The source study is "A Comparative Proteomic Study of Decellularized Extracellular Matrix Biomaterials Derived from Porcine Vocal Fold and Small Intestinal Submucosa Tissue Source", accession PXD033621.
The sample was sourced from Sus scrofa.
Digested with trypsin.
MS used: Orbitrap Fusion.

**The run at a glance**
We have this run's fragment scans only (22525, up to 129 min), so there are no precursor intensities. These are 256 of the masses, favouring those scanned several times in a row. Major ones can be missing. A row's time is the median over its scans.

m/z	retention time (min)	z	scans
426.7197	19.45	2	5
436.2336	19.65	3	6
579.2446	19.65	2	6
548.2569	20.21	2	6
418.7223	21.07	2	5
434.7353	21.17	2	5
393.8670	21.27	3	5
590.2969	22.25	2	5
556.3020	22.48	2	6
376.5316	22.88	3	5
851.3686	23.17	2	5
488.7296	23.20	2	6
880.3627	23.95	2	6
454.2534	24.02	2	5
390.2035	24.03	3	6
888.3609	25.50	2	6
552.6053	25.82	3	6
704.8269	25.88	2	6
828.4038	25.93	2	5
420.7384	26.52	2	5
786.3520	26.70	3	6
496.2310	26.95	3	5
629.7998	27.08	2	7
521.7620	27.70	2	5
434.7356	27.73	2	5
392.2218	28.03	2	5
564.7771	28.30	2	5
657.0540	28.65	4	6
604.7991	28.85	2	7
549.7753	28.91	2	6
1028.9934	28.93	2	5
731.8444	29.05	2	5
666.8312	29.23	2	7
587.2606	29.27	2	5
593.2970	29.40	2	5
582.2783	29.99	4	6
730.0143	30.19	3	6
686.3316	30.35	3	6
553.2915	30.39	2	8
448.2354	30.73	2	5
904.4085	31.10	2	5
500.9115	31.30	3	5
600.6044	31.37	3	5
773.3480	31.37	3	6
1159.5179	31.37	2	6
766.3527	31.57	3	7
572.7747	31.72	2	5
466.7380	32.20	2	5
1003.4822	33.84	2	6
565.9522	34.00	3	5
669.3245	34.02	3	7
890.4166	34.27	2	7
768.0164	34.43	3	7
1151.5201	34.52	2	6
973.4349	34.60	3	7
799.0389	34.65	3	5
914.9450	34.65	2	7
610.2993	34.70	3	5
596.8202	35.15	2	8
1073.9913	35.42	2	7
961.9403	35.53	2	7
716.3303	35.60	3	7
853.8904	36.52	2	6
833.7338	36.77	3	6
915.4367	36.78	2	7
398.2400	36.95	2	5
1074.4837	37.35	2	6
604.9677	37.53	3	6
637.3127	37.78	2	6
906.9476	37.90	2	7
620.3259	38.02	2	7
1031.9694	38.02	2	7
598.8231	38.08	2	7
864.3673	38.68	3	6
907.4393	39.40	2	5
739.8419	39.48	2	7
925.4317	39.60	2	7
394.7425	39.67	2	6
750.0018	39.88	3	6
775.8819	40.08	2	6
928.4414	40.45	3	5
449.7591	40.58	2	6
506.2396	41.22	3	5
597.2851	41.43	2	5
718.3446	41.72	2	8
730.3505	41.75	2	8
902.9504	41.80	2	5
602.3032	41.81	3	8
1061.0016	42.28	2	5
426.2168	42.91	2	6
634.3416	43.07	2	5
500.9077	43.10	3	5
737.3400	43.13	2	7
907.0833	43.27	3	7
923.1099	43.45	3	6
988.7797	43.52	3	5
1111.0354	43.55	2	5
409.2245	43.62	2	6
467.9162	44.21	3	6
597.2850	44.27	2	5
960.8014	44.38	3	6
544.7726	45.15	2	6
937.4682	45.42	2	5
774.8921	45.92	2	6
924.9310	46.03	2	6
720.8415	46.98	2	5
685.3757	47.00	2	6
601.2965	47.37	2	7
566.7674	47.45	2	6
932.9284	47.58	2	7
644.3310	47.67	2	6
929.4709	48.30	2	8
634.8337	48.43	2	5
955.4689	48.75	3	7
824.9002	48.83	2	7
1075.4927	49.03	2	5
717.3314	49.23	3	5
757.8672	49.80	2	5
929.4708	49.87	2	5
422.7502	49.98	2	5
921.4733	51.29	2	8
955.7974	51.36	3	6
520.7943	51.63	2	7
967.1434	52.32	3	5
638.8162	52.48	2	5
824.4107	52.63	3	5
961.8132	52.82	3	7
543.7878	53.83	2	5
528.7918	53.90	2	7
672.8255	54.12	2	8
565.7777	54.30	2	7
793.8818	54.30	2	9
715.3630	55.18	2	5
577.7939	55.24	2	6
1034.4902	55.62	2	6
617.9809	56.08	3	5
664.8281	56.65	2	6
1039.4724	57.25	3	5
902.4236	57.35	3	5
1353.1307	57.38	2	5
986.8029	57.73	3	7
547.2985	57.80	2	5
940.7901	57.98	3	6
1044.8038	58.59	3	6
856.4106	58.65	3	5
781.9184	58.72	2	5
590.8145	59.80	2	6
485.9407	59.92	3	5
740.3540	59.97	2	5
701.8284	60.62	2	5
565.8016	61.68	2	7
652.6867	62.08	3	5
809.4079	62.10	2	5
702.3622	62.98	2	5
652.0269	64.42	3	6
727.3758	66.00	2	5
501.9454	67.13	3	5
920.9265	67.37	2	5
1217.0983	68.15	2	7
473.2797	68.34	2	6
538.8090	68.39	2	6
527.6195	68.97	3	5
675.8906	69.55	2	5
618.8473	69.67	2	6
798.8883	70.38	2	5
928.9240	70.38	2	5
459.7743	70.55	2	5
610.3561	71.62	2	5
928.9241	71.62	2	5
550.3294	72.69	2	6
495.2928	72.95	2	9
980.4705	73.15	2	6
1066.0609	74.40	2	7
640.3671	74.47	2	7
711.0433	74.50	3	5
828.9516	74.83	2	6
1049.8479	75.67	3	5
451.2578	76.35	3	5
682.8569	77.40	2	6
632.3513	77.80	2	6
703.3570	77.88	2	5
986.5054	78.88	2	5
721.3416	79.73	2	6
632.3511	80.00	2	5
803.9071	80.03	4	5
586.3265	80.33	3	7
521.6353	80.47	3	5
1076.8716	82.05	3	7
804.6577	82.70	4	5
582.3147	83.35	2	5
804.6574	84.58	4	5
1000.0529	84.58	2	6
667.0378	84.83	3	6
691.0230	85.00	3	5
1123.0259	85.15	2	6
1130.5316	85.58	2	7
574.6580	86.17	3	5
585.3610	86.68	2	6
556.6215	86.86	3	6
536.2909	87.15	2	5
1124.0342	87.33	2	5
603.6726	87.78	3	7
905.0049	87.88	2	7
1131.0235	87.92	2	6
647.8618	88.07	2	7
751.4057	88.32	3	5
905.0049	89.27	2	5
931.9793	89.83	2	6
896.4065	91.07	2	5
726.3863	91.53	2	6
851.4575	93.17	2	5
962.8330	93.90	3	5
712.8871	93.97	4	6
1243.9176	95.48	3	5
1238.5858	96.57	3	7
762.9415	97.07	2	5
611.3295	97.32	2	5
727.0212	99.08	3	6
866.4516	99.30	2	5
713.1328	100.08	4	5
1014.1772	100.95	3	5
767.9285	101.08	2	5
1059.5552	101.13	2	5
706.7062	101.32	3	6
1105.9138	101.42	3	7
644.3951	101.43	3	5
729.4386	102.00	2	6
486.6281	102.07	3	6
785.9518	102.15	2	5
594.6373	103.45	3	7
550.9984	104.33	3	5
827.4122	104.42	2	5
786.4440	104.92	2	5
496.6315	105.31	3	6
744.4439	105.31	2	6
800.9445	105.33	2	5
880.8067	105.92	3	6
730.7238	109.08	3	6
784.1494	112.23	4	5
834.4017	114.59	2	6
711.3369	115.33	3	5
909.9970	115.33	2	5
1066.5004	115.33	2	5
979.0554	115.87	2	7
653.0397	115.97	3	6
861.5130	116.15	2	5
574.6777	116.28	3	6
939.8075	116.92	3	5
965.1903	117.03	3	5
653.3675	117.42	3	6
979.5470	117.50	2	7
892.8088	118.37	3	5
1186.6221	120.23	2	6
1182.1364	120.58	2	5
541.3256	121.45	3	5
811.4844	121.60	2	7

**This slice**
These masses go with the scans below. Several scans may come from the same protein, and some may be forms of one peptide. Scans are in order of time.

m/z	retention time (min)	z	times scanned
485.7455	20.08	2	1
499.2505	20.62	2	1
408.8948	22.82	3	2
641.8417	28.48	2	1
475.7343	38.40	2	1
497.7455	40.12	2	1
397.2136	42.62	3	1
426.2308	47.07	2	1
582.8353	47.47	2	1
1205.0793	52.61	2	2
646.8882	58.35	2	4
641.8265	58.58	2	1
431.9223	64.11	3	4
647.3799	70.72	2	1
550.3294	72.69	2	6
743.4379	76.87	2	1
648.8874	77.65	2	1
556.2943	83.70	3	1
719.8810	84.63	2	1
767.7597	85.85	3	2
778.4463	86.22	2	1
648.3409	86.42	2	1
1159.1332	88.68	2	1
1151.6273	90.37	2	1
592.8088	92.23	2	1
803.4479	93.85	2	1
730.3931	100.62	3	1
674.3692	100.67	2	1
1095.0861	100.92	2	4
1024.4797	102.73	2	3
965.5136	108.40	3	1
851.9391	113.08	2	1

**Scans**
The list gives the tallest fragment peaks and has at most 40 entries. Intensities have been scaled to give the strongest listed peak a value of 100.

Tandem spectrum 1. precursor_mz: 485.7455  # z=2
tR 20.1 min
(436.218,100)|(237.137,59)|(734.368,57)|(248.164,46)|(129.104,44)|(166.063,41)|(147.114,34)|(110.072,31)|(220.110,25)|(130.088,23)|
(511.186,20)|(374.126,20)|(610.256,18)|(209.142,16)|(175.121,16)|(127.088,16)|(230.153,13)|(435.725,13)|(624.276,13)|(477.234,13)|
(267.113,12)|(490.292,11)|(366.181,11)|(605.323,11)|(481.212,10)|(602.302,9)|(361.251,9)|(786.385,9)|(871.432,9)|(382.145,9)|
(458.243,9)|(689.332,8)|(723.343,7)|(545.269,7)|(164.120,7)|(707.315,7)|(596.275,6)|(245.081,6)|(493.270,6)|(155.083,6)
Candidate sequences: {"VHEN[Deamidated]EITK": "99%"}
Source protein: Decorin (DCN, Q9XSD9)
Peaks accounted for: 436.218: y7 2+, 237.137: b2, 734.368: y6, 248.164: y2, 129.104: y1-H2O, 147.114: y1, 110.072: Imm-H, 130.088: y1-NH3, 511.186: int. HEN[Deamidated]E, 374.126: int. EN[Deamidated]E, 610.256: b5, 209.142: a2, 230.153: y2-H2O, 477.234: prec-NH3 2+, 267.113: int. HE, 490.292: y4, 366.181: b3, 605.323: y5, 481.212: b4, 361.251: y3, 871.432: y7, 382.145: int. HEN[Deamidated], 723.343: b6, 245.081: int. EN[Deamidated]

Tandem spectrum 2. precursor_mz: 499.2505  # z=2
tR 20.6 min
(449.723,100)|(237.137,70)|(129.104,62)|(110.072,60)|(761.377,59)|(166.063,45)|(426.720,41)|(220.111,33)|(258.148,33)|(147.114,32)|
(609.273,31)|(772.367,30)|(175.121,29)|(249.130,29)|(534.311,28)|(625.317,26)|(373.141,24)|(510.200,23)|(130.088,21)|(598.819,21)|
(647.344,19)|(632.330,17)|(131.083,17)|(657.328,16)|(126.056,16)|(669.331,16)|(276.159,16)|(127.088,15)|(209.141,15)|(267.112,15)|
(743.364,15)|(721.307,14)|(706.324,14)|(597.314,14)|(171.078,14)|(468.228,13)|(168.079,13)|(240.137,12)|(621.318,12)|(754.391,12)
Compared with scan 1, the neutral mass is about 27.01 Da heavier. Shared peaks include that scan's b2 and y1. Moved by the same mass, divided by the ion's charge: that scan's y5 to 632.330, y6 to 761.377, y7 2+ to 449.723.
Candidate sequences: {"VHENEIT[Formyl]K": "90%"}
Source protein: Decorin (DCN, Q9XSD9)
Peaks accounted for: 449.723: y7 2+, 237.137: b2, 129.104: y1-H2O, 110.072: Imm-H, 761.377: y6, 258.148: y2-H2O, 147.114: y1, 609.273: b5, 373.141: int. ENE, 510.200: int. HENE, 130.088: y1-NH3, 632.330: y5, 276.159: y2, 209.141: a2, 267.112: int. HE, 743.364: y6-H2O

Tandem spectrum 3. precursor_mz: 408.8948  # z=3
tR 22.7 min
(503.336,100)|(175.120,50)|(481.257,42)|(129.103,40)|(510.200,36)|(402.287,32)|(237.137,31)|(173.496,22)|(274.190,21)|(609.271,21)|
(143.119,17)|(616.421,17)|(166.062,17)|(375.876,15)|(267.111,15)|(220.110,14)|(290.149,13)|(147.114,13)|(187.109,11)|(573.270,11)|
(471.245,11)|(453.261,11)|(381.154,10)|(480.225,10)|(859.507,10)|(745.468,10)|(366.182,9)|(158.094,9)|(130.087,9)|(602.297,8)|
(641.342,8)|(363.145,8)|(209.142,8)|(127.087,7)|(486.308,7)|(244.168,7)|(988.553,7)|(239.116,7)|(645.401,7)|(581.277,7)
Compared with scan 2, the neutral mass is about 227.18 Da heavier. Shared peaks include scan 2's b2 and b5. Shifted by that mass: scan 2's y2 to 503.336 (y4 here), y5 to 859.507 (y7 here), y6 to 988.553 (y8 here).
Candidate sequences: {"VHENEITKVR": "99%"}
Source protein: Decorin (DCN, Q9XSD9)
Peaks accounted for: 503.336: y4, 175.120: y1, 510.200: int. HENE, 402.287: y3, 237.137: b2, 274.190: y2, 609.271: b5, 616.421: y5, 375.876: y9 3+, 267.111: int. HE, 381.154: int. HEN, 480.225: b4, 859.507: y7, 745.468: y6, 366.182: b3, 158.094: y1-NH3, 363.145: int. HEN-H2O, 209.142: a2, 486.308: y4-NH3, 988.553: y8, 239.116: int. HE-CO, 581.277: a5

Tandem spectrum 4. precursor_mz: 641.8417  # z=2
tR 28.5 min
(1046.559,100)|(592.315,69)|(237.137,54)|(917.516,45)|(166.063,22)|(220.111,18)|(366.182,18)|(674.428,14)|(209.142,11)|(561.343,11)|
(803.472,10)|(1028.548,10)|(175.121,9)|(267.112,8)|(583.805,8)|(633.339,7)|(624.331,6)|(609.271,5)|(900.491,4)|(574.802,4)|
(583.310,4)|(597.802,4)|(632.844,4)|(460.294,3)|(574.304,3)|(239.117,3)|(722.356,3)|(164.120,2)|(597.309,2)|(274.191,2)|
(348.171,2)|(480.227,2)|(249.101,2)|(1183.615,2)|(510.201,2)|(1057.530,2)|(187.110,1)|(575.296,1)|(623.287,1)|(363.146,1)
Against scan 3, the neutral mass is about 58.01 Da heavier. Recurring here: scan 3's b2, b3, b4, b5, y1 and y2. Shifted by that mass: that scan's y3 to 460.294, y4 to 561.343, y5 to 674.428, y6 to 803.472, y7 to 917.516.
Candidate sequences: {"VHENEITK[Carboxymethyl]VR": "75%", "anything else": "25%"}
Source protein: Decorin (DCN, Q9XSD9), if the peptide is right
Peaks accounted for: 1046.559: y8, 592.315: y9 2+, 237.137: b2, 917.516: y7, 366.182: b3, 674.428: y5, 209.142: a2, 561.343: y4, 803.472: y6, 1028.548: y8-H2O, 175.121: y1, 267.112: int. HE, 583.805: y9-NH3 2+, 633.339: prec-NH3 2+, 609.271: b5, 900.491: y7-NH3, 583.310: y9-H2O 2+, 632.844: prec-H2O 2+, 460.294: y3, 239.117: int. HE-CO, 722.356: b6, 274.191: y2, 348.171: b3-H2O, 480.227: b4, 249.101: int. HE-H2O, 1183.615: y9, 510.201: int. HENE

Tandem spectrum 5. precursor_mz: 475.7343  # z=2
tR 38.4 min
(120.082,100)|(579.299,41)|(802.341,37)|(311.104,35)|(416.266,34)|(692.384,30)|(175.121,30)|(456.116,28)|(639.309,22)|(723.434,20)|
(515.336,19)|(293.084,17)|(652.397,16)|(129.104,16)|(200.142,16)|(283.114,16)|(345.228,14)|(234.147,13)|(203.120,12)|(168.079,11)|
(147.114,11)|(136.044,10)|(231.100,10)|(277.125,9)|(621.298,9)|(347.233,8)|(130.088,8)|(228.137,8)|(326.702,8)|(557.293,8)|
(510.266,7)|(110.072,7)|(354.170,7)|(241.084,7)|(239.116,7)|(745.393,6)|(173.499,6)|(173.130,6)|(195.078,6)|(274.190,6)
Candidate sequences: {"EELM[Dioxidation]AAVR": "90%"}
Source protein: 26S proteasome non-ATPase regulatory subunit 6 (A0A8D0WYR5)
Peaks accounted for: 579.299: y5, 416.266: y4, 692.384: y6, 175.121: y1, 345.228: y3, 231.100: a2, 354.170: b3-H2O, 241.084: b2-H2O, 274.190: y2

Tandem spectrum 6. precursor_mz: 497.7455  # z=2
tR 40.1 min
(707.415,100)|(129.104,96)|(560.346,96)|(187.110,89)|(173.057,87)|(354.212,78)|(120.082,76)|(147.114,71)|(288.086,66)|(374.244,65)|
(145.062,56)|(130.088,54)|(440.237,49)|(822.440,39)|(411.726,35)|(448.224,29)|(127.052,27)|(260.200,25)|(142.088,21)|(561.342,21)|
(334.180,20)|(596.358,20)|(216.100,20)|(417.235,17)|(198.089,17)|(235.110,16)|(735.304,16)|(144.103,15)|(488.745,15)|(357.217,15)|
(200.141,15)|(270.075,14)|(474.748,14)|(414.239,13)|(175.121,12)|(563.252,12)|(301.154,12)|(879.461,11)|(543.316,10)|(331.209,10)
Candidate sequences: {"DGDFK[Carboxymethyl]NLK": "75%", "anything else": "25%"}
Source protein: Decorin (DCN, Q9XSD9), if the peptide is right
Peaks accounted for: 707.415: y5, 129.104: y1-H2O, 560.346: y4, 173.057: b2, 354.212: y5 2+, 120.082: Imm-F, 147.114: y1, 288.086: b3, 374.244: y3, 145.062: a2, 130.088: y1-NH3, 440.237: y7 2+, 822.440: y6, 411.726: y6 2+, 448.224: int. FK[Carboxymethyl]N, 260.200: y2, 334.180: int. FK[Carboxymethyl], 735.304: b6, 488.745: prec-H2O 2+, 357.217: y3-NH3, 270.075: b3-H2O, 414.239: int. K[Carboxymethyl]NL, 563.252: int. DFK[Carboxymethyl]N, 301.154: int. K[Carboxymethyl]N, 879.461: y7, 543.316: y4-NH3

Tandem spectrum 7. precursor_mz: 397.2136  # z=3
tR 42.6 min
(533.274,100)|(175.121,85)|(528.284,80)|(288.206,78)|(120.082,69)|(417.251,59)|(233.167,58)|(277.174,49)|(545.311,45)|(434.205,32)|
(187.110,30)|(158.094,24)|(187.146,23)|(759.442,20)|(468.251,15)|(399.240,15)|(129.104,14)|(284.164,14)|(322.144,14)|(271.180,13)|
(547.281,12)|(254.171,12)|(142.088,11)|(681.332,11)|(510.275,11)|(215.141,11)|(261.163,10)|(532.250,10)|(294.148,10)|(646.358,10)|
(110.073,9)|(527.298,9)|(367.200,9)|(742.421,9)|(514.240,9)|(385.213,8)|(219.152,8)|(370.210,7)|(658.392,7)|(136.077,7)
Candidate sequences: {"M[Oxidation]PK[Carboxymethyl]TLQELR": "45%", "MP[Oxidation]K[Carboxymethyl]TLQELR": "30%", "anything else": "25%"}
Source protein: Decorin (DCN, Q9XSD9), if the peptide is right
Fragments explained for the leading candidate: 175.121: y1, 528.284: y4-NH3, 288.206: y2, 417.251: y3, 545.311: y4, 158.094: y1-NH3, 187.146: int. TL-CO, 759.442: y6, 468.251: b4-CH4SO, 399.240: y3-H2O, 284.164: int. PK[Carboxymethyl], 271.180: y2-NH3, 215.141: int. TL, 532.250: b4, 527.298: y4-H2O, 367.200: b3-CH4SO, 742.421: y6-NH3, 514.240: b4-H2O, 385.213: int. PK[Carboxymethyl]T, 658.392: y5

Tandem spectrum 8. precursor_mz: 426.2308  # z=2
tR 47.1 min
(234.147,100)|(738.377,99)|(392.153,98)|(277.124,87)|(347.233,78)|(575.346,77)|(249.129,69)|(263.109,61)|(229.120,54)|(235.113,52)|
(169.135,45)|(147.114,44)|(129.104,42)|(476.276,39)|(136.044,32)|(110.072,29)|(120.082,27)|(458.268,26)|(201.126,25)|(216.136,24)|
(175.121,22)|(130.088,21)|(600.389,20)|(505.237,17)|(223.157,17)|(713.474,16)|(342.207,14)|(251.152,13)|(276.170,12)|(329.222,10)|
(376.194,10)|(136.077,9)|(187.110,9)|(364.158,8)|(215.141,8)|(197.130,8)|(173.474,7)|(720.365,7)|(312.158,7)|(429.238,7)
Candidate sequences: {"LM[Dioxidation]VELSK": "90%"}
Source protein: T-complex protein 1 subunit epsilon (A0A8D1CTH2)
Peaks accounted for: 234.147: y2, 738.377: y6, 392.153: int. M[Dioxidation]VE, 277.124: b2, 347.233: y3, 575.346: y5, 249.129: a2, 263.109: int. M[Dioxidation]V, 229.120: int. VE, 235.113: int. M[Dioxidation]V-CO, 147.114: y1, 129.104: y1-H2O, 476.276: y4, 458.268: y4-H2O, 201.126: int. LS, 216.136: y2-H2O, 130.088: y1-NH3, 505.237: b4, 342.207: int. VEL, 329.222: y3-H2O, 376.194: b3, 720.365: y6-H2O, 429.238: int. VELS

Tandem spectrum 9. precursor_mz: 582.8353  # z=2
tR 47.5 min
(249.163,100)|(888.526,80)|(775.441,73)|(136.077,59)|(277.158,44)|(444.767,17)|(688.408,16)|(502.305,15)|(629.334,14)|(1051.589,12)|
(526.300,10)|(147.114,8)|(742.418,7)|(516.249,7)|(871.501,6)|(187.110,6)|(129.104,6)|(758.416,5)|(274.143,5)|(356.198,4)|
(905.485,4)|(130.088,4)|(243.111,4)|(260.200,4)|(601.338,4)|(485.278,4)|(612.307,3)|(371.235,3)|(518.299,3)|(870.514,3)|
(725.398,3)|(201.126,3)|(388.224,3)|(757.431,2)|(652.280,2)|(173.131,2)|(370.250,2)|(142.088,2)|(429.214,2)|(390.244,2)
Candidate sequences: {"LYLSK[Carboxymethyl]NQLK": "75%", "anything else": "25%"}
Source protein: Decorin (DCN, Q9XSD9), if the peptide is right
Peaks accounted for: 249.163: a2, 888.526: y7, 775.441: y6, 136.077: Imm-Y, 277.158: b2, 444.767: y7 2+, 688.408: y5, 502.305: y4, 1051.589: y8, 526.300: y8 2+, 147.114: y1, 516.249: int. SK[Carboxymethyl]NQ, 871.501: y7-NH3, 129.104: y1-H2O, 758.416: y6-NH3, 274.143: int. SK[Carboxymethyl], 356.198: int. NQL, 905.485: b7, 130.088: y1-NH3, 243.111: int. NQ, 260.200: y2, 485.278: y4-NH3, 371.235: y3-NH3, 870.514: y7-H2O, 201.126: int. LS, 388.224: y6 2+, 757.431: y6-H2O, 173.131: int. LS-CO, 370.250: y3-H2O, 429.214: int. K[Carboxymethyl]NQ, 390.244: b3

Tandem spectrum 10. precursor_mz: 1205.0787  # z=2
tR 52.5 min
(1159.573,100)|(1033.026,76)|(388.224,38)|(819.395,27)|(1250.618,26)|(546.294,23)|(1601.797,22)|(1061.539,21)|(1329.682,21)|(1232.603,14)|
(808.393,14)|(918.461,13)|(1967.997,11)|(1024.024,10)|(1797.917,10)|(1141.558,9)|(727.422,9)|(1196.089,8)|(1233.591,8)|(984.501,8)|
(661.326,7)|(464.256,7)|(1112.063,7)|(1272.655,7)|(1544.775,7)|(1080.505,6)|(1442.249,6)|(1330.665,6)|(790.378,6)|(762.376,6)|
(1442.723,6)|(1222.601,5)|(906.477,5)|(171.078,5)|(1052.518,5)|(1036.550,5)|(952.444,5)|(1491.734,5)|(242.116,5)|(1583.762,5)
Candidate sequences: no confident match

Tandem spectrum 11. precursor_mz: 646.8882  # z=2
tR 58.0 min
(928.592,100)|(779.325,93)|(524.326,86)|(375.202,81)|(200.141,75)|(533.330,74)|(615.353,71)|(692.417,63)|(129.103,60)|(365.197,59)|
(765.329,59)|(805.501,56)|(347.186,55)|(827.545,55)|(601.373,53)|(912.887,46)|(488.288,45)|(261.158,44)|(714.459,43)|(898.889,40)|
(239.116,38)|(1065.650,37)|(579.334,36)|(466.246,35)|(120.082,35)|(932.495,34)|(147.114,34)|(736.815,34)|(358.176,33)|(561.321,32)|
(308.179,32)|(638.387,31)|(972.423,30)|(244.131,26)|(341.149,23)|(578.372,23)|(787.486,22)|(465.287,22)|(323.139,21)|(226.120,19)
Candidate sequences: {"NLHTLILINNK": "99%"}
Source protein: Decorin (DCN, Q9XSD9)
Peaks accounted for: 928.592: y8, 524.326: y9-H2O 2+, 375.202: y3, 200.141: a2, 533.330: y9 2+, 692.417: b6, 129.103: y1-H2O, 365.197: b3, 805.501: b7, 347.186: b3-H2O, 827.545: y7, 601.373: y5, 488.288: y4, 261.158: y2, 714.459: y6, 239.116: int. HT, 1065.650: y9, 579.334: b5, 466.246: b4, 147.114: y1, 358.176: y3-NH3, 561.321: b5-H2O, 638.387: prec-NH3 2+, 244.131: y2-NH3, 787.486: b7-H2O, 465.287: int. LHTL

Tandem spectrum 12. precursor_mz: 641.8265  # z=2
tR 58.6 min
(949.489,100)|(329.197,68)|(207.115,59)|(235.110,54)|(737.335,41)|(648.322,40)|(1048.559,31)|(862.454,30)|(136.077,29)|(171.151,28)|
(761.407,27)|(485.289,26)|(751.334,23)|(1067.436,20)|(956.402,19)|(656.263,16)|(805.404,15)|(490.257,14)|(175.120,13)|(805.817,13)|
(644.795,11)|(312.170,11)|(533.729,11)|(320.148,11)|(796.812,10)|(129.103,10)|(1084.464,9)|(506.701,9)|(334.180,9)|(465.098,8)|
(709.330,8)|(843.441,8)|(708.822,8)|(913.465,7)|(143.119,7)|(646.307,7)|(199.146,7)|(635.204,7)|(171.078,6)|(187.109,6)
Candidate sequences: {"AYVSTLM[Dioxidation]GVPGR": "90%"}
Source protein: Deubiquitinating enzyme eIF3f (A0A4X1SNM0)
Peaks accounted for: 949.489: y9, 329.197: y3, 207.115: a2, 235.110: b2, 648.322: y6, 1048.559: y10, 862.454: y8, 136.077: Imm-Y, 761.407: y7, 485.289: y5, 175.120: y1, 312.170: y3-NH3, 334.180: b3, 187.109: int. VS

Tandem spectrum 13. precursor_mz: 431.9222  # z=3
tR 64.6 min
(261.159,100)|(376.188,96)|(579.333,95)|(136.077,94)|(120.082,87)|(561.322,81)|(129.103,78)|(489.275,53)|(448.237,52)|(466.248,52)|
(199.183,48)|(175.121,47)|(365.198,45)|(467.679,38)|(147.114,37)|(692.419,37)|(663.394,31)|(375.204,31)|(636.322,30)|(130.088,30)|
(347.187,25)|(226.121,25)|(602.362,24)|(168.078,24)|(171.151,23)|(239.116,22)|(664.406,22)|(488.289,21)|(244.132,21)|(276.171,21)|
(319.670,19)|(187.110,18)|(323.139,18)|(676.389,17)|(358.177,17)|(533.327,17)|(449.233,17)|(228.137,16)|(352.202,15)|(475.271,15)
Against scan 11, the neutral mass is about 0.98 Da heavier. The peaks in common include that scan's b3, b4, b5, b6, y1 and y2. Shifted by that mass: scan 11's y3 to 376.188, y4 to 489.275, y5 to 602.362.
Candidate sequences: {"NLHTLILIN[Deamidated]NK": "95%"}
Source protein: Decorin (DCN, Q9XSD9)
Peaks accounted for: 261.159: y2, 376.188: y3, 579.333: b5, 561.322: b5-H2O, 129.103: y1-H2O, 489.275: y4, 448.237: b4-H2O, 466.248: b4, 365.198: b3, 147.114: y1, 692.419: b6, 130.088: y1-NH3, 347.187: b3-H2O, 602.362: y5, 239.116: int. HT, 244.132: y2-NH3, 358.177: y3-H2O, 228.137: b2, 352.202: int. LHT

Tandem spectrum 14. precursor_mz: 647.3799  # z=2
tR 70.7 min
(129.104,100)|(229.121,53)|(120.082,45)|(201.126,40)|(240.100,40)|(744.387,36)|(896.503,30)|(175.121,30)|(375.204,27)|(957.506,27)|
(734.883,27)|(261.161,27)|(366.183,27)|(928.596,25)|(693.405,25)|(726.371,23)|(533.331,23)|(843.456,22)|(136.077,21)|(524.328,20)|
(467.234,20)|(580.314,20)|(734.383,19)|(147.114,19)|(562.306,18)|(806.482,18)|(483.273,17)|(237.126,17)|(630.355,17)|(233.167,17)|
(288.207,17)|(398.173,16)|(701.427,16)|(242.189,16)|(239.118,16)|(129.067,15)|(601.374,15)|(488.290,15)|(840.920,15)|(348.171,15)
Relative to scan 11, this peptide measures about 0.98 Da heavier. Recurring here: that scan's y1, y2, y3, y4, y5, y8 and y9 2+. Moved by the same mass: that scan's b3 to 366.183, b4 to 467.234, b5 to 580.314, b6 to 693.405, b7 to 806.482.
Candidate sequences: {"N[Deamidated]LHTLILINNK": "99%"}
Source protein: Decorin (DCN, Q9XSD9)
Peaks accounted for: 129.104: y1-H2O, 229.121: b2, 201.126: a2, 375.204: y3, 261.161: y2, 366.183: b3, 928.596: y8, 693.405: b6, 533.331: y9 2+, 524.328: y9-H2O 2+, 467.234: b4, 580.314: b5, 147.114: y1, 562.306: b5-H2O, 806.482: b7, 601.374: y5, 488.290: y4, 348.171: b3-H2O

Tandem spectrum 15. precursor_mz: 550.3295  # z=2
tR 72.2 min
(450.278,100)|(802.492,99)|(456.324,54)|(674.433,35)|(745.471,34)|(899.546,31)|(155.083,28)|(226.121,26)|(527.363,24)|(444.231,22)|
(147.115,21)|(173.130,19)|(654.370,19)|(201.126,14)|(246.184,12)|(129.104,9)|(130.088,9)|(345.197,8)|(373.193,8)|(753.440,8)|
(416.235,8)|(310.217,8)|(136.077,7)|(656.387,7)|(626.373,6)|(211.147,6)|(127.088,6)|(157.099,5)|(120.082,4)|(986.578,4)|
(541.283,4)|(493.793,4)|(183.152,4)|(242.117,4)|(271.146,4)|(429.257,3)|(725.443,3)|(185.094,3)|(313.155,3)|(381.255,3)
Candidate sequences: {"ISPGAFAPLVK": "99%"}
Source protein: Decorin (DCN, Q9XSD9)
Peaks accounted for: 450.278: y9 2+, 802.492: y8, 456.324: y4, 674.433: y6, 745.471: y7, 899.546: y9, 155.083: int. PG, 226.121: int. PGA, 527.363: y5, 444.231: int. PGAFA, 147.115: y1, 173.130: a2, 201.126: b2, 246.184: y2, 129.104: y1-H2O, 130.088: y1-NH3, 373.193: int. PGAF, 310.217: int. PLV, 211.147: int. PL, 127.088: int. PG-CO, 157.099: int. SP-CO, 120.082: Imm-F, 986.578: y10, 541.283: int. PGAFAP, 493.793: y10 2+, 183.152: int. PL-CO, 242.117: int. SPG, 429.257: int. FAPL, 185.094: int. SP, 313.155: int. SPGA, 381.255: int. APLV

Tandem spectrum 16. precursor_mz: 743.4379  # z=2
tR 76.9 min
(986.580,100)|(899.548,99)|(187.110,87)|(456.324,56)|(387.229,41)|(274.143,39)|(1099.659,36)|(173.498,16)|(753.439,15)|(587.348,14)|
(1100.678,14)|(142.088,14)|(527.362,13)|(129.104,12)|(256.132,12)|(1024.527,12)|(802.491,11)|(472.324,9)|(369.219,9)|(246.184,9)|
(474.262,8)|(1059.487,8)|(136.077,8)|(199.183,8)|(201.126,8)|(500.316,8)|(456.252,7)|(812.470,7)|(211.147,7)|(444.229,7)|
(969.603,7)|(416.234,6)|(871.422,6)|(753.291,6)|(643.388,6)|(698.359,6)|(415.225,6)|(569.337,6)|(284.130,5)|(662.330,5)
Against scan 15, the neutral mass is about 386.22 Da heavier. Shared peaks include that scan's b2, y2, y4, y5, y8, y9 and y10. Moved by the same mass, divided by the ion's charge: scan 15's y9 2+ to 643.388 (y12 2+ here).
Candidate sequences: {"ISK[Carboxymethyl]ISPGAFAPLVK": "75%", "anything else": "25%"}
Source protein: Decorin (DCN, Q9XSD9), if the peptide is right
Peaks accounted for: 986.580: y10, 899.548: y9, 456.324: y4, 387.229: b3, 274.143: int. SK[Carboxymethyl], 1099.659: y11, 587.348: b5, 527.362: y5, 129.104: y1-H2O, 256.132: int. SK[Carboxymethyl]-H2O, 802.491: y8, 369.219: b3-H2O, 246.184: y2, 474.262: int. SK[Carboxymethyl]IS, 201.126: b2, 500.316: b4, 211.147: int. PL, 444.229: int. PGAFA, 643.388: y12 2+, 569.337: b5-H2O

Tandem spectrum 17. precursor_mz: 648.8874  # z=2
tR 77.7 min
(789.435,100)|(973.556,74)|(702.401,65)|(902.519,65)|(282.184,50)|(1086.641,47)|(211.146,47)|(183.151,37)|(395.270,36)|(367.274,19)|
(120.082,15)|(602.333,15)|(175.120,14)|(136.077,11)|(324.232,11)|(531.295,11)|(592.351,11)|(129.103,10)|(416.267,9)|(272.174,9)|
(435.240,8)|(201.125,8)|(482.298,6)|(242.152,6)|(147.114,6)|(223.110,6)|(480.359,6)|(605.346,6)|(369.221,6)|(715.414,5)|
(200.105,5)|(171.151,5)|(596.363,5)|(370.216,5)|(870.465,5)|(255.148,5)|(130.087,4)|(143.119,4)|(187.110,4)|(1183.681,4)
Candidate sequences: {"LPLAISPAVYPR": "99%"}
Source protein: Tubulin--tyrosine ligase-like protein 12 (A0A480VQ00)
Peaks accounted for: 789.435: y7, 973.556: y9, 702.401: y6, 902.519: y8, 282.184: int. PLA, 1086.641: y10, 211.146: b2, 183.151: a2, 395.270: b4, 367.274: a4, 175.120: y1, 136.077: Imm-Y, 324.232: b3, 592.351: y11 2+, 272.174: y2, 435.240: y3, 201.125: int. IS, 605.346: y5, 255.148: y2-NH3

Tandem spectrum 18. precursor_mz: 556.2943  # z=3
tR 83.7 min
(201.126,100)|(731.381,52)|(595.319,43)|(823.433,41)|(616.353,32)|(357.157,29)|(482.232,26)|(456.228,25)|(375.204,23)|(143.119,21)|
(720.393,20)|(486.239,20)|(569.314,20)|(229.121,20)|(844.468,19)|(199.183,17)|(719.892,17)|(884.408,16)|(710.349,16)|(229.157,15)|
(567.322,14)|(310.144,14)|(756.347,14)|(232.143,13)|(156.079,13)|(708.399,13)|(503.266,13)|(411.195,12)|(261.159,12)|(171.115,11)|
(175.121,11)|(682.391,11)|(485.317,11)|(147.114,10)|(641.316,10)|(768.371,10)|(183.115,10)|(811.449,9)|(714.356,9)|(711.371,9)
Candidate sequences: {"DLPPDTALLDLQNNK": "99%"}
Source protein: Decorin (DCN, Q9XSD9)
Peaks accounted for: 201.126: a2, 731.381: y6, 595.319: int. PPDTAL, 823.433: b8, 616.353: y5, 357.157: int. QNN, 482.232: int. PPDTA, 375.204: y3, 720.393: y13 2+ 13C, 486.239: y4-NH3, 229.121: b2, 844.468: y7, 719.892: y13 2+, 710.349: b7, 310.144: int. PPD, 503.266: y4, 411.195: int. PPDT, 261.159: y2, 147.114: y1, 714.356: y6-NH3, 711.371: y13-NH3 2+

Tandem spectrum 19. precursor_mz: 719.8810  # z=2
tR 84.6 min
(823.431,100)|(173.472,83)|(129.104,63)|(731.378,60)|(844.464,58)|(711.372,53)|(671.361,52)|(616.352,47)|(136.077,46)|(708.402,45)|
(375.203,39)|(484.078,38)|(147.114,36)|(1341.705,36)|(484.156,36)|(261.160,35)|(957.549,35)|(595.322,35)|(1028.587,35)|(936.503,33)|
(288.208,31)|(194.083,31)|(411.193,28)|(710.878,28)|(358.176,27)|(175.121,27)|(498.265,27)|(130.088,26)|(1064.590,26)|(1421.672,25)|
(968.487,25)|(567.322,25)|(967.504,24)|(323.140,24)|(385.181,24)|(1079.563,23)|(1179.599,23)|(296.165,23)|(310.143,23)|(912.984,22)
Relative to scan 18, the neutral mass is about 228.11 Da lighter. Recurring here: that scan's y1, y2, y3, y5, y6 and y7. Moved by the same mass: scan 18's b8 to 595.322 (b6 here).
Candidate sequences: {"PPDTALLDLQNNK": "99%"}
Source protein: Decorin (DCN, Q9XSD9)
Peaks accounted for: 823.431: b8, 129.104: y1-H2O, 731.378: y6, 844.464: y7, 711.372: prec-NH3 2+, 671.361: y12 2+, 616.352: y5, 708.402: b7, 375.203: y3, 147.114: y1, 261.160: y2, 957.549: y8, 595.322: b6, 1028.587: y9, 411.193: b4, 710.878: prec-H2O 2+, 358.176: y3-NH3, 498.265: int. PDTAL, 130.088: y1-NH3, 567.322: a6, 310.143: b3

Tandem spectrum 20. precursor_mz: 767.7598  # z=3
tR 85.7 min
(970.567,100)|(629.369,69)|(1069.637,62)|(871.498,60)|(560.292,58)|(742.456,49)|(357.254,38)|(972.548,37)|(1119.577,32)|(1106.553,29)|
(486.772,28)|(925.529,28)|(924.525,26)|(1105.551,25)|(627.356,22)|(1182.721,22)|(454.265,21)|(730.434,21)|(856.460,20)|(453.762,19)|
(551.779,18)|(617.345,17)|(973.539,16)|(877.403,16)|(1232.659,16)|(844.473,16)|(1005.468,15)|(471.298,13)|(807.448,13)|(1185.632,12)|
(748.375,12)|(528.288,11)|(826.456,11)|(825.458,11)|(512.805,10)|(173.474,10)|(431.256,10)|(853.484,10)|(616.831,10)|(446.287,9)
Candidate sequences: {"KAVFNGLNQM[Oxidation]IVVELGTNPLK": "99%"}
Source protein: Decorin (DCN, Q9XSD9)
Peaks accounted for: 970.567: y9, 629.369: y6, 1069.637: y10, 871.498: y8, 560.292: b10 2+, 742.456: y7, 357.254: y3, 1119.577: b10, 486.772: b9 2+, 1182.721: y11, 730.434: b7, 551.779: b10-NH3 2+, 617.345: b6, 1232.659: b11, 844.473: b8, 471.298: y4, 853.484: y8-H2O, 616.831: b11 2+

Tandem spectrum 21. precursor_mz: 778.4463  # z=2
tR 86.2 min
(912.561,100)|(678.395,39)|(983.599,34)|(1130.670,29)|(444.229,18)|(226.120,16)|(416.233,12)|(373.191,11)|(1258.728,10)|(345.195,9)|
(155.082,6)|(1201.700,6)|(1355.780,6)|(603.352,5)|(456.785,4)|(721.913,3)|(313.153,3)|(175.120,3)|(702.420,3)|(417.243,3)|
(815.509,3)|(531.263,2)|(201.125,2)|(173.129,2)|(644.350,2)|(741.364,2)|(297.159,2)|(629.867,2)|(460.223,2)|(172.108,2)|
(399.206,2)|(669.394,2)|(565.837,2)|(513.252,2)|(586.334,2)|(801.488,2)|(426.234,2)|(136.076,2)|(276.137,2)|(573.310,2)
Against scan 15, this peptide measures about 456.23 Da heavier. Shared peaks include that scan's b2. Shifted by that mass: that scan's y1 to 603.352 (y4 here), y2 to 702.420 (y5 here), y4 to 912.561 (y7 here), y5 to 983.599 (y8 here), y6 to 1130.670 (y9 here).
Candidate sequences: {"ISPGAFAPLVK[Carboxymethyl]LER": "75%", "anything else": "25%"}
Source protein: Decorin (DCN, Q9XSD9), if the peptide is right
Peaks accounted for: 912.561: y7, 678.395: y12 2+, 983.599: y8, 1130.670: y9, 444.229: int. PGAFA, 226.120: int. PGA, 373.191: int. PGAF, 1258.728: y11, 155.082: int. PG, 1201.700: y10, 1355.780: y12, 603.352: y4, 456.785: y7 2+, 721.913: y13 2+, 313.153: int. SPGA, 175.120: y1, 702.420: y5, 815.509: y6, 201.125: b2, 173.129: a2, 644.350: b7, 629.867: y11 2+, 669.394: y12-H2O 2+, 565.837: y9 2+, 426.234: b5, 276.137: int. GAF, 573.310: b6

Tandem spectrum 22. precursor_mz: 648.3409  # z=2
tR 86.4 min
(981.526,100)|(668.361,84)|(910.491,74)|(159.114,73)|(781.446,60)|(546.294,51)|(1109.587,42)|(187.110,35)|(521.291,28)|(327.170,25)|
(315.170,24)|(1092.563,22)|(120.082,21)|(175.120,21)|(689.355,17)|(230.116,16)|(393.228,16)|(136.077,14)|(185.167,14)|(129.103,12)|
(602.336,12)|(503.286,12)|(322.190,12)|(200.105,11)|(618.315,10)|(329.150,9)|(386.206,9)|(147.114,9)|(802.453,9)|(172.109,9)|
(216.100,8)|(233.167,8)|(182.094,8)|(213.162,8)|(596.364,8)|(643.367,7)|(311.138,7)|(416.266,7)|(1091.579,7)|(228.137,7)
Candidate sequences: {"SVQAEIFQAFR": "99%"}
Source protein: Tubulin--tyrosine ligase-like protein 12 (A0A480VQ00)
Peaks accounted for: 981.526: y8, 668.361: y5, 910.491: y7, 159.114: a2, 781.446: y6, 546.294: y9-H2O 2+, 1109.587: y9, 187.110: b2, 521.291: y4, 315.170: b3, 1092.563: y9-NH3, 120.082: Imm-F, 175.120: y1, 393.228: y3, 322.190: y2, 200.105: int. QA, 329.150: int. QAE, 386.206: b4, 172.109: int. QA-CO, 311.138: int. QAE-H2O, 1091.579: y9-H2O, 228.137: int. VQ

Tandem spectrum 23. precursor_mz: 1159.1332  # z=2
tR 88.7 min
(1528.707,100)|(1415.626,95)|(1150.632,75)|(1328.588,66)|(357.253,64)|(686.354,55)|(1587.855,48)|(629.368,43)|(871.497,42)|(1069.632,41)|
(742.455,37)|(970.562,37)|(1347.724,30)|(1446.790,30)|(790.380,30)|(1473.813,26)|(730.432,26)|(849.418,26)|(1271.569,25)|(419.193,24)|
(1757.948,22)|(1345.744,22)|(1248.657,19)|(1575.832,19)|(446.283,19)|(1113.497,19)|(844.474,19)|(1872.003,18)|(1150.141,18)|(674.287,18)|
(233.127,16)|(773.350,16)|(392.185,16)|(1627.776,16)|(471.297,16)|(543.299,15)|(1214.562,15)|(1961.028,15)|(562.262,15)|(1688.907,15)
Compared with scan 20, the neutral mass is about 15.99 Da heavier. Shared peaks include that scan's b8, y3, y4, y6, y7, y8, y9 and y10. Moved by the same mass: scan 20's b11 to 1248.657.
Candidate sequences: {"KAVFNGLNQM[Dioxidation]IVVELGTNPLK": "90%"}
Source protein: Decorin (DCN, Q9XSD9)
Peaks accounted for: 1150.632: prec-NH3 2+, 357.253: y3, 1587.855: y14, 629.368: y6, 871.497: y8, 1069.632: y10, 742.455: y7, 970.562: y9, 1347.724: b12, 1446.790: b13, 1473.813: y13, 730.432: b7, 1757.948: y16, 1345.744: y12, 1248.657: b11, 1575.832: b14, 446.283: b4, 844.474: b8, 1872.003: y17, 1150.141: prec-H2O 2+, 471.297: y4, 543.299: b5-NH3, 1961.028: b18, 1688.907: b15

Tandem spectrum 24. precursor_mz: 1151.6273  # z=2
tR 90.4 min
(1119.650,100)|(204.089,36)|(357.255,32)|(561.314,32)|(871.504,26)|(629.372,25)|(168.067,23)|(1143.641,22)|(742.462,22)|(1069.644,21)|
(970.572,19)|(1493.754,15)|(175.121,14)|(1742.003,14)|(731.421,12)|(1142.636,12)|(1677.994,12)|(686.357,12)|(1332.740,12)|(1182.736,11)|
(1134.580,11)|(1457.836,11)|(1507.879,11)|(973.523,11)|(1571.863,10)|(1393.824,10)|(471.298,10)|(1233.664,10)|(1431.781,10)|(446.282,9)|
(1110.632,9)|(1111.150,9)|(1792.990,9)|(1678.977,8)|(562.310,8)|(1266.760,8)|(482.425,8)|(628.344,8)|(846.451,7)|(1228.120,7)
Relative to scan 20, the neutral mass is about 0.98 Da heavier. The peaks in common include that scan's y3, y4, y6, y7, y8, y9, y10 and y11. Shifted by that mass: scan 20's b7 to 731.421, b11 to 1233.664.
Candidate sequences: {"KAVFN[Deamidated]GLNQM[Oxidation]IVVELGTNPLK": "99%"}
Source protein: Decorin (DCN, Q9XSD9)
Peaks accounted for: 1119.650: prec-CH4SO 2+, 357.255: y3, 561.314: b5, 871.504: y8, 629.372: y6, 742.462: y7, 1069.644: y10, 970.572: y9, 731.421: b7, 1142.636: prec-H2O 2+, 1182.736: y11, 1457.836: y13, 1507.879: y14-CH4SO, 973.523: b9, 1571.863: y14, 1393.824: y13-CH4SO, 471.298: y4, 1233.664: b11, 1431.781: b13, 446.282: b4

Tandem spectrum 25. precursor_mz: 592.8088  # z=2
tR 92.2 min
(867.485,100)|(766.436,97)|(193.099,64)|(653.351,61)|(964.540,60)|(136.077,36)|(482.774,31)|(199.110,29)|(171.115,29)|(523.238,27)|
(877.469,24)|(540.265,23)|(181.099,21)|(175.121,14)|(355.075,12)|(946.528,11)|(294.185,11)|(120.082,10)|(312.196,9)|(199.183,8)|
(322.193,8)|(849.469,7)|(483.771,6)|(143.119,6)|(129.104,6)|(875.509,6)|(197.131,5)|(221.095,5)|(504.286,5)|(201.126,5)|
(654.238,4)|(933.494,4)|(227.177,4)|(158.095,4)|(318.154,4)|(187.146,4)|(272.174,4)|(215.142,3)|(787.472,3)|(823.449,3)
Candidate sequences: {"GYPTLLW[Dioxidation]FR": "90%"}
Source protein: Thioredoxin domain-containing protein 5 (A0A8D1RMH6)
Peaks accounted for: 867.485: y6, 766.436: y5, 193.099: a2, 653.351: y4, 964.540: y7, 136.077: Imm-Y, 482.774: y7 2+, 199.110: int. PT, 171.115: int. PT-CO, 523.238: y3-NH3, 540.265: y3, 181.099: int. PT-H2O, 175.121: y1, 946.528: y7-H2O, 294.185: int. PTL-H2O, 120.082: Imm-F, 312.196: int. PTL, 199.183: int. LL-CO, 322.193: y2, 849.469: y6-H2O, 197.131: int. TL-H2O, 221.095: b2, 227.177: int. LL, 158.095: y1-NH3, 318.154: b3, 187.146: int. TL-CO, 215.142: int. TL

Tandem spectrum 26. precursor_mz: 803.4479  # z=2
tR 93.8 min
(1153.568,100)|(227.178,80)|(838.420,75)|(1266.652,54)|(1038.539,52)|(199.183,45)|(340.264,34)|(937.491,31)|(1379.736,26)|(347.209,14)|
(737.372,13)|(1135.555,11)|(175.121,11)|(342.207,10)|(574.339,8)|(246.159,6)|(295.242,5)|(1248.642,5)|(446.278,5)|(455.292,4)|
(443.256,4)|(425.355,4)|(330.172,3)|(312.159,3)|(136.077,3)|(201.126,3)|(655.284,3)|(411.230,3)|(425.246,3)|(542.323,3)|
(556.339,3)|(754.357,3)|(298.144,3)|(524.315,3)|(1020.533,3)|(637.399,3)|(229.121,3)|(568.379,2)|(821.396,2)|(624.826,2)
Candidate sequences: {"LLLLDTVTM[Dioxidation]QVTAR": "90%"}
Source protein: Coatomer subunit gamma (A0A8D0RMQ5)
Peaks accounted for: 1153.568: y10, 227.178: b2, 838.420: y7, 1266.652: y11, 1038.539: y9, 199.183: a2, 340.264: b3, 937.491: y8, 1379.736: y12, 347.209: y3, 737.372: y6, 1135.555: y10-H2O, 175.121: y1, 342.207: int. LLD, 574.339: y5, 246.159: y2, 1248.642: y11-H2O, 446.278: y4, 455.292: int. LLLD, 443.256: int. LLDT, 330.172: int. LDT, 312.159: int. LDT-H2O, 201.126: int. TV, 1020.533: y9-H2O, 229.121: int. LD, 568.379: b5, 821.396: y7-NH3, 624.826: y11-H2O 2+

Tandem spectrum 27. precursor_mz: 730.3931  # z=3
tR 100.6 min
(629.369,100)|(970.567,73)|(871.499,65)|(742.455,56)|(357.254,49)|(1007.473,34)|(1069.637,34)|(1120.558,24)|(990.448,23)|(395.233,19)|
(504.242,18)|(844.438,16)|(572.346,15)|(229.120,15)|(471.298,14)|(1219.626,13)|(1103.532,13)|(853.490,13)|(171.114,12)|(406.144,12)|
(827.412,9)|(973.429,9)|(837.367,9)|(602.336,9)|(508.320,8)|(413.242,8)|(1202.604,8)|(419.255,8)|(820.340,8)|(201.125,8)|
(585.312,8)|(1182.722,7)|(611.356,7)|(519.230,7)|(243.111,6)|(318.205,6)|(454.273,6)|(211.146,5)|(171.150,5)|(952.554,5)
Compared with scan 23, this peptide measures about 128.09 Da lighter. Shared peaks include that scan's y3, y4, y6, y7, y8, y9 and y10. Shifted by that mass: that scan's b7 to 602.336 (b6 here), b11 to 1120.558 (b10 here), b12 to 1219.626 (b11 here).
Candidate sequences: {"AVFNGLNQM[Dioxidation]IVVELGTNPLK": "90%"}
Source protein: Decorin (DCN, Q9XSD9)
Peaks accounted for: 629.369: y6, 970.567: y9, 871.499: y8, 742.455: y7, 357.254: y3, 1007.473: b9, 1069.637: y10, 1120.558: b10, 990.448: b9-NH3, 844.438: b8, 572.346: y5, 229.120: int. VE, 471.298: y4, 1219.626: b11, 1103.532: b10-NH3, 853.490: y8-H2O, 171.114: b2, 406.144: int. NQM[Dioxidation], 827.412: b8-NH3, 602.336: b6, 1202.604: b11-NH3, 201.125: int. VE-CO, 585.312: b6-NH3, 1182.722: y11, 611.356: y6-H2O, 519.230: int. LNQM[Dioxidation], 243.111: int. NQ, 454.273: y4-NH3, 211.146: int. PL, 952.554: y9-H2O

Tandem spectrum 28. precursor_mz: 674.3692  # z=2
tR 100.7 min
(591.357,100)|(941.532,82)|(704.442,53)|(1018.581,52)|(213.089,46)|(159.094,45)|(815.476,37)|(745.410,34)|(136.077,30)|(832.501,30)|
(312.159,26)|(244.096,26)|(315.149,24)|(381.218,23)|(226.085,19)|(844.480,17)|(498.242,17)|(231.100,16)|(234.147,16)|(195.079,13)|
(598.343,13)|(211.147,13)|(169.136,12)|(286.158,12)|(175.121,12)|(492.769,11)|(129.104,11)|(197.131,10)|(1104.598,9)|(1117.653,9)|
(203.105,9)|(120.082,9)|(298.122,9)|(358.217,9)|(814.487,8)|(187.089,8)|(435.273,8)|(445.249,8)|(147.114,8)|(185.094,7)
Candidate sequences: {"ETVWQLPLFSK": "99%"}
Source protein: SLA class II histocompatibility antigen, DQ haplotype D alpha chain (P15981)
Peaks accounted for: 591.357: y5, 704.442: y6, 1018.581: y8, 213.089: b2-H2O, 159.094: Imm-W, 815.476: y7-NH3, 832.501: y7, 312.159: b3-H2O, 315.149: int. WQ, 381.218: y3, 498.242: b4-H2O, 231.100: b2, 234.147: y2, 211.147: int. LP, 286.158: int. VW, 129.104: y1-H2O, 1117.653: y9, 203.105: a2, 120.082: Imm-F, 358.217: int. PLF, 814.487: y7-H2O, 445.249: int. PLFS, 147.114: y1

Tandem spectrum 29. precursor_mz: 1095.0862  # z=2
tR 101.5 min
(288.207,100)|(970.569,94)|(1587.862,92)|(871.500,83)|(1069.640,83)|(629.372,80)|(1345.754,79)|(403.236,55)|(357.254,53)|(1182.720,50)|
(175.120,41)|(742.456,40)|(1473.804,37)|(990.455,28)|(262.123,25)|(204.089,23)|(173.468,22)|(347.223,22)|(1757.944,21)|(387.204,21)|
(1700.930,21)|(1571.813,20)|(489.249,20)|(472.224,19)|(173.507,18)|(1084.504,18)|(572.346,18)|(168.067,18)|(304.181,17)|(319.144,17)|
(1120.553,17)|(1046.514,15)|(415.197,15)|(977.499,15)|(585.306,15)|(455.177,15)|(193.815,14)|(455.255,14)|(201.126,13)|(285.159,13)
The same neutral mass as scan 27, at another charge. The peaks in common include that scan's y3, y5, y6, y7, y8, y9, y10 and y11.
Candidate sequences: {"AVFNGLNQM[Dioxidation]IVVELGTNPLK": "90%"}
Source protein: Decorin (DCN, Q9XSD9)
Peaks accounted for: 970.569: y9, 1587.862: y14, 871.500: y8, 1069.640: y10, 629.372: y6, 1345.754: y12, 357.254: y3, 1182.720: y11, 742.456: y7, 1473.804: y13, 990.455: b9-NH3, 262.123: int. FN, 1757.944: y16, 1700.930: y15, 489.249: b5, 472.224: b5-NH3, 572.346: y5, 319.144: int. FNG, 1120.553: b10, 415.197: b4-NH3, 585.306: b6-NH3, 285.159: int. NGL

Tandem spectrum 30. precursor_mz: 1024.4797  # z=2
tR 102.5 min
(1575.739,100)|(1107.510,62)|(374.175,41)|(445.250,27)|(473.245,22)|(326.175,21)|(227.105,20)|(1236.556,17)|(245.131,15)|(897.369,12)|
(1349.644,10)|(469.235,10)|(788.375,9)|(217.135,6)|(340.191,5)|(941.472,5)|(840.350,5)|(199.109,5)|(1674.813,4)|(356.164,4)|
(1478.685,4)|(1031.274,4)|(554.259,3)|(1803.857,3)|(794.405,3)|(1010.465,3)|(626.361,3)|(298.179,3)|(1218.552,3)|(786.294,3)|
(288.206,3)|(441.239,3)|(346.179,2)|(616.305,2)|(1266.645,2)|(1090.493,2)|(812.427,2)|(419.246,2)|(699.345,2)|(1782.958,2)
Candidate sequences: {"FPEVPELEPLGP[Oxidation]M[Oxidation]C[Carboxymethyl]PFR": "70%", "anything else": "30%"}
Source protein: Decorin (DCN, Q9XSD9), if the peptide is right
Peaks accounted for: 1575.739: y13, 1107.510: y9, 374.175: b3, 445.250: a4, 473.245: b4, 326.175: int. PEV, 227.105: int. PE, 1236.556: y10, 245.131: b2, 897.369: y7, 1349.644: y11, 469.235: int. PELE, 788.375: y13 2+, 217.135: a2, 340.191: int. PEL, 941.472: b8, 840.350: y6, 199.109: int. PE-CO, 1674.813: y14, 356.164: b3-H2O, 1478.685: y12, 554.259: y9 2+, 1803.857: y15, 1010.465: y8, 1218.552: y10-H2O, 346.179: a3, 1090.493: y9-NH3, 812.427: b7, 419.246: y3, 699.345: b6

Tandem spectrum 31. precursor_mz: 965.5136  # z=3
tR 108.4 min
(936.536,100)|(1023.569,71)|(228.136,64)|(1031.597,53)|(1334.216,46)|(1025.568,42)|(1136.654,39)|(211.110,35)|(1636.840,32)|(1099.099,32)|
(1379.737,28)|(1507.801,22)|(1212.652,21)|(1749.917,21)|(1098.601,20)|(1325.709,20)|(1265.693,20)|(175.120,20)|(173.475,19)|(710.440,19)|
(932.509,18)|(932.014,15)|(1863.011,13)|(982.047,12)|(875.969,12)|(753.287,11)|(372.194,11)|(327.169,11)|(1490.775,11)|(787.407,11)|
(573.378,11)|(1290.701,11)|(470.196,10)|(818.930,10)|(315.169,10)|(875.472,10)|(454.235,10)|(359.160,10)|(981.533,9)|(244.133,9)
Candidate sequences: {"VQSGVDLFSVLLEQNELSPEHTALLR": "99%"}
Source protein: FAS-associated death domain protein (A0A8D0Z555)
Peaks accounted for: 936.536: y8, 1023.569: y9, 228.136: b2, 1334.216: y24 2+, 1136.654: y10, 211.110: b2-NH3, 1636.840: y14, 1099.099: y19 2+ 13C, 1379.737: y12, 1507.801: y13, 1212.652: y21 2+, 1749.917: y15, 1098.601: y19 2+, 1325.709: y24-NH3 2+, 1265.693: y11, 175.120: y1, 710.440: y6, 932.509: y16 2+ 13C, 932.014: y16 2+, 1863.011: y16, 875.969: y15 2+ 13C, 372.194: b4, 1490.775: y13-NH3, 573.378: y5, 1290.701: y23 2+, 818.930: y14 2+, 315.169: b3, 875.472: y15 2+, 454.235: b5-NH3, 359.160: int. SGVD, 981.533: y17 2+, 244.133: int. SGV

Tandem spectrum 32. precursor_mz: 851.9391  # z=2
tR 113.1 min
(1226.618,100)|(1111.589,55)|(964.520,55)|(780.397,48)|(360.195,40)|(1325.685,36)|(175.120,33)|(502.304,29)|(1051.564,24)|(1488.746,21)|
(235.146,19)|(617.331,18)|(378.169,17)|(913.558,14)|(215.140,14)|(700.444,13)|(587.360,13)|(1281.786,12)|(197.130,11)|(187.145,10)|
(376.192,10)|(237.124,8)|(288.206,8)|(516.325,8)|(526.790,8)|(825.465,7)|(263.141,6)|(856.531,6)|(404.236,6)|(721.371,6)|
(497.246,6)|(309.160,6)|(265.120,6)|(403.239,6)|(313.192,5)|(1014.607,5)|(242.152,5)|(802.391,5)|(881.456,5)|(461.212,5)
Candidate sequences: {"LTYVDFLAYDVLDR": "99%"}
Source protein: Glutathione S-transferase (A0A4X1TDH8)
Peaks accounted for: 1226.618: y10, 1111.589: y9, 964.520: y8, 780.397: y6, 360.195: b3-H2O, 1325.685: y11, 175.120: y1, 502.304: y4, 1488.746: y12, 235.146: int. YV-CO, 617.331: y5, 378.169: int. YVD, 215.140: b2, 197.130: b2-H2O, 187.145: a2, 376.192: int. DFL, 237.124: int. TY-CO, 263.141: int. YV, 265.120: int. TY

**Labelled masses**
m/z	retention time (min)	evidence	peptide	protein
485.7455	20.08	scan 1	VHEN[Deamidated]EITK	DCN
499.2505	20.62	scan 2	VHENEIT[Formyl]K	DCN
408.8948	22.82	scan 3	VHENEITKVR	DCN
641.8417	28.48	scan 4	VHENEITK[Carboxymethyl]VR (uncertain)	DCN, if the peptide is right
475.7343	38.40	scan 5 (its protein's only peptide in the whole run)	EELM[Dioxidation]AAVR	26S proteasome non-ATPase regulatory subunit 6 (A0A8D0WYR5) (rests on one peptide)
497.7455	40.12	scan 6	DGDFK[Carboxymethyl]NLK (uncertain)	DCN, if the peptide is right
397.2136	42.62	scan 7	M[Oxidation]PK[Carboxymethyl]TLQELR (only a guess)	DCN, if the peptide is right
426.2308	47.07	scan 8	LM[Dioxidation]VELSK	T-complex protein 1 subunit epsilon (A0A8D1CTH2)
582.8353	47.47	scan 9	LYLSK[Carboxymethyl]NQLK (uncertain)	DCN, if the peptide is right
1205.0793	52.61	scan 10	unlabelled	-
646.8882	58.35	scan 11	NLHTLILINNK	DCN
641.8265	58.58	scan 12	AYVSTLM[Dioxidation]GVPGR	Deubiquitinating enzyme eIF3f (A0A4X1SNM0)
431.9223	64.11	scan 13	NLHTLILIN[Deamidated]NK	DCN
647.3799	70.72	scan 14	N[Deamidated]LHTLILINNK	DCN
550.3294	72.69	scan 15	ISPGAFAPLVK	DCN
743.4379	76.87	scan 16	ISK[Carboxymethyl]ISPGAFAPLVK (uncertain)	DCN, if the peptide is right
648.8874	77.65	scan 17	LPLAISPAVYPR	Tubulin--tyrosine ligase-like protein 12 (A0A480VQ00)
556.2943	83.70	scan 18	DLPPDTALLDLQNNK	DCN
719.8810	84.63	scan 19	PPDTALLDLQNNK	DCN
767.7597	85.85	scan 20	KAVFNGLNQM[Oxidation]IVVELGTNPLK	DCN
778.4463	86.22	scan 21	ISPGAFAPLVK[Carboxymethyl]LER (uncertain)	DCN, if the peptide is right
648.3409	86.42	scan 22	SVQAEIFQAFR	Tubulin--tyrosine ligase-like protein 12 (A0A480VQ00)
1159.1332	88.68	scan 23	KAVFNGLNQM[Dioxidation]IVVELGTNPLK	DCN
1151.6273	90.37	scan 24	KAVFN[Deamidated]GLNQM[Oxidation]IVVELGTNPLK	DCN
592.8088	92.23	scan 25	GYPTLLW[Dioxidation]FR	Thioredoxin domain-containing protein 5 (A0A8D1RMH6)
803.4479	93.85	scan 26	LLLLDTVTM[Dioxidation]QVTAR	Coatomer subunit gamma (A0A8D0RMQ5)
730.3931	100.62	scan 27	AVFNGLNQM[Dioxidation]IVVELGTNPLK	DCN
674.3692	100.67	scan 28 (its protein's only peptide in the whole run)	ETVWQLPLFSK	SLA class II histocompatibility antigen, DQ haplotype D alpha chain (P15981) (rests on one peptide)
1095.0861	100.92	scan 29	AVFNGLNQM[Dioxidation]IVVELGTNPLK	DCN
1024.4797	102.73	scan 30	FPEVPELEPLGP[Oxidation]M[Oxidation]C[Carboxymethyl]PFR (uncertain)	DCN, if the peptide is right
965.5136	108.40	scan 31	VQSGVDLFSVLLEQNELSPEHTALLR	FAS-associated death domain protein (A0A8D0Z555)
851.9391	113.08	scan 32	LTYVDFLAYDVLDR	Glutathione S-transferase (A0A4X1TDH8)

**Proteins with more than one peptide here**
- Scans 1, 2, 3, 11, 13, 14, 15, 18, 19, 20, 23, 24, 27 and 29: 8 peptides of Decorin (DCN, Q9XSD9). These scans cover residues 79-93, 107-117, 121-131 and 158-188 of its 360 residues. Scans 4, 6, 7, 9, 16, 21 and 30 may belong here too.
- Scans 17 and 22: 2 peptides of Tubulin--tyrosine ligase-like protein 12 (A0A480VQ00). These scans cover residues 298-309 and 554-564 of its 654 residues.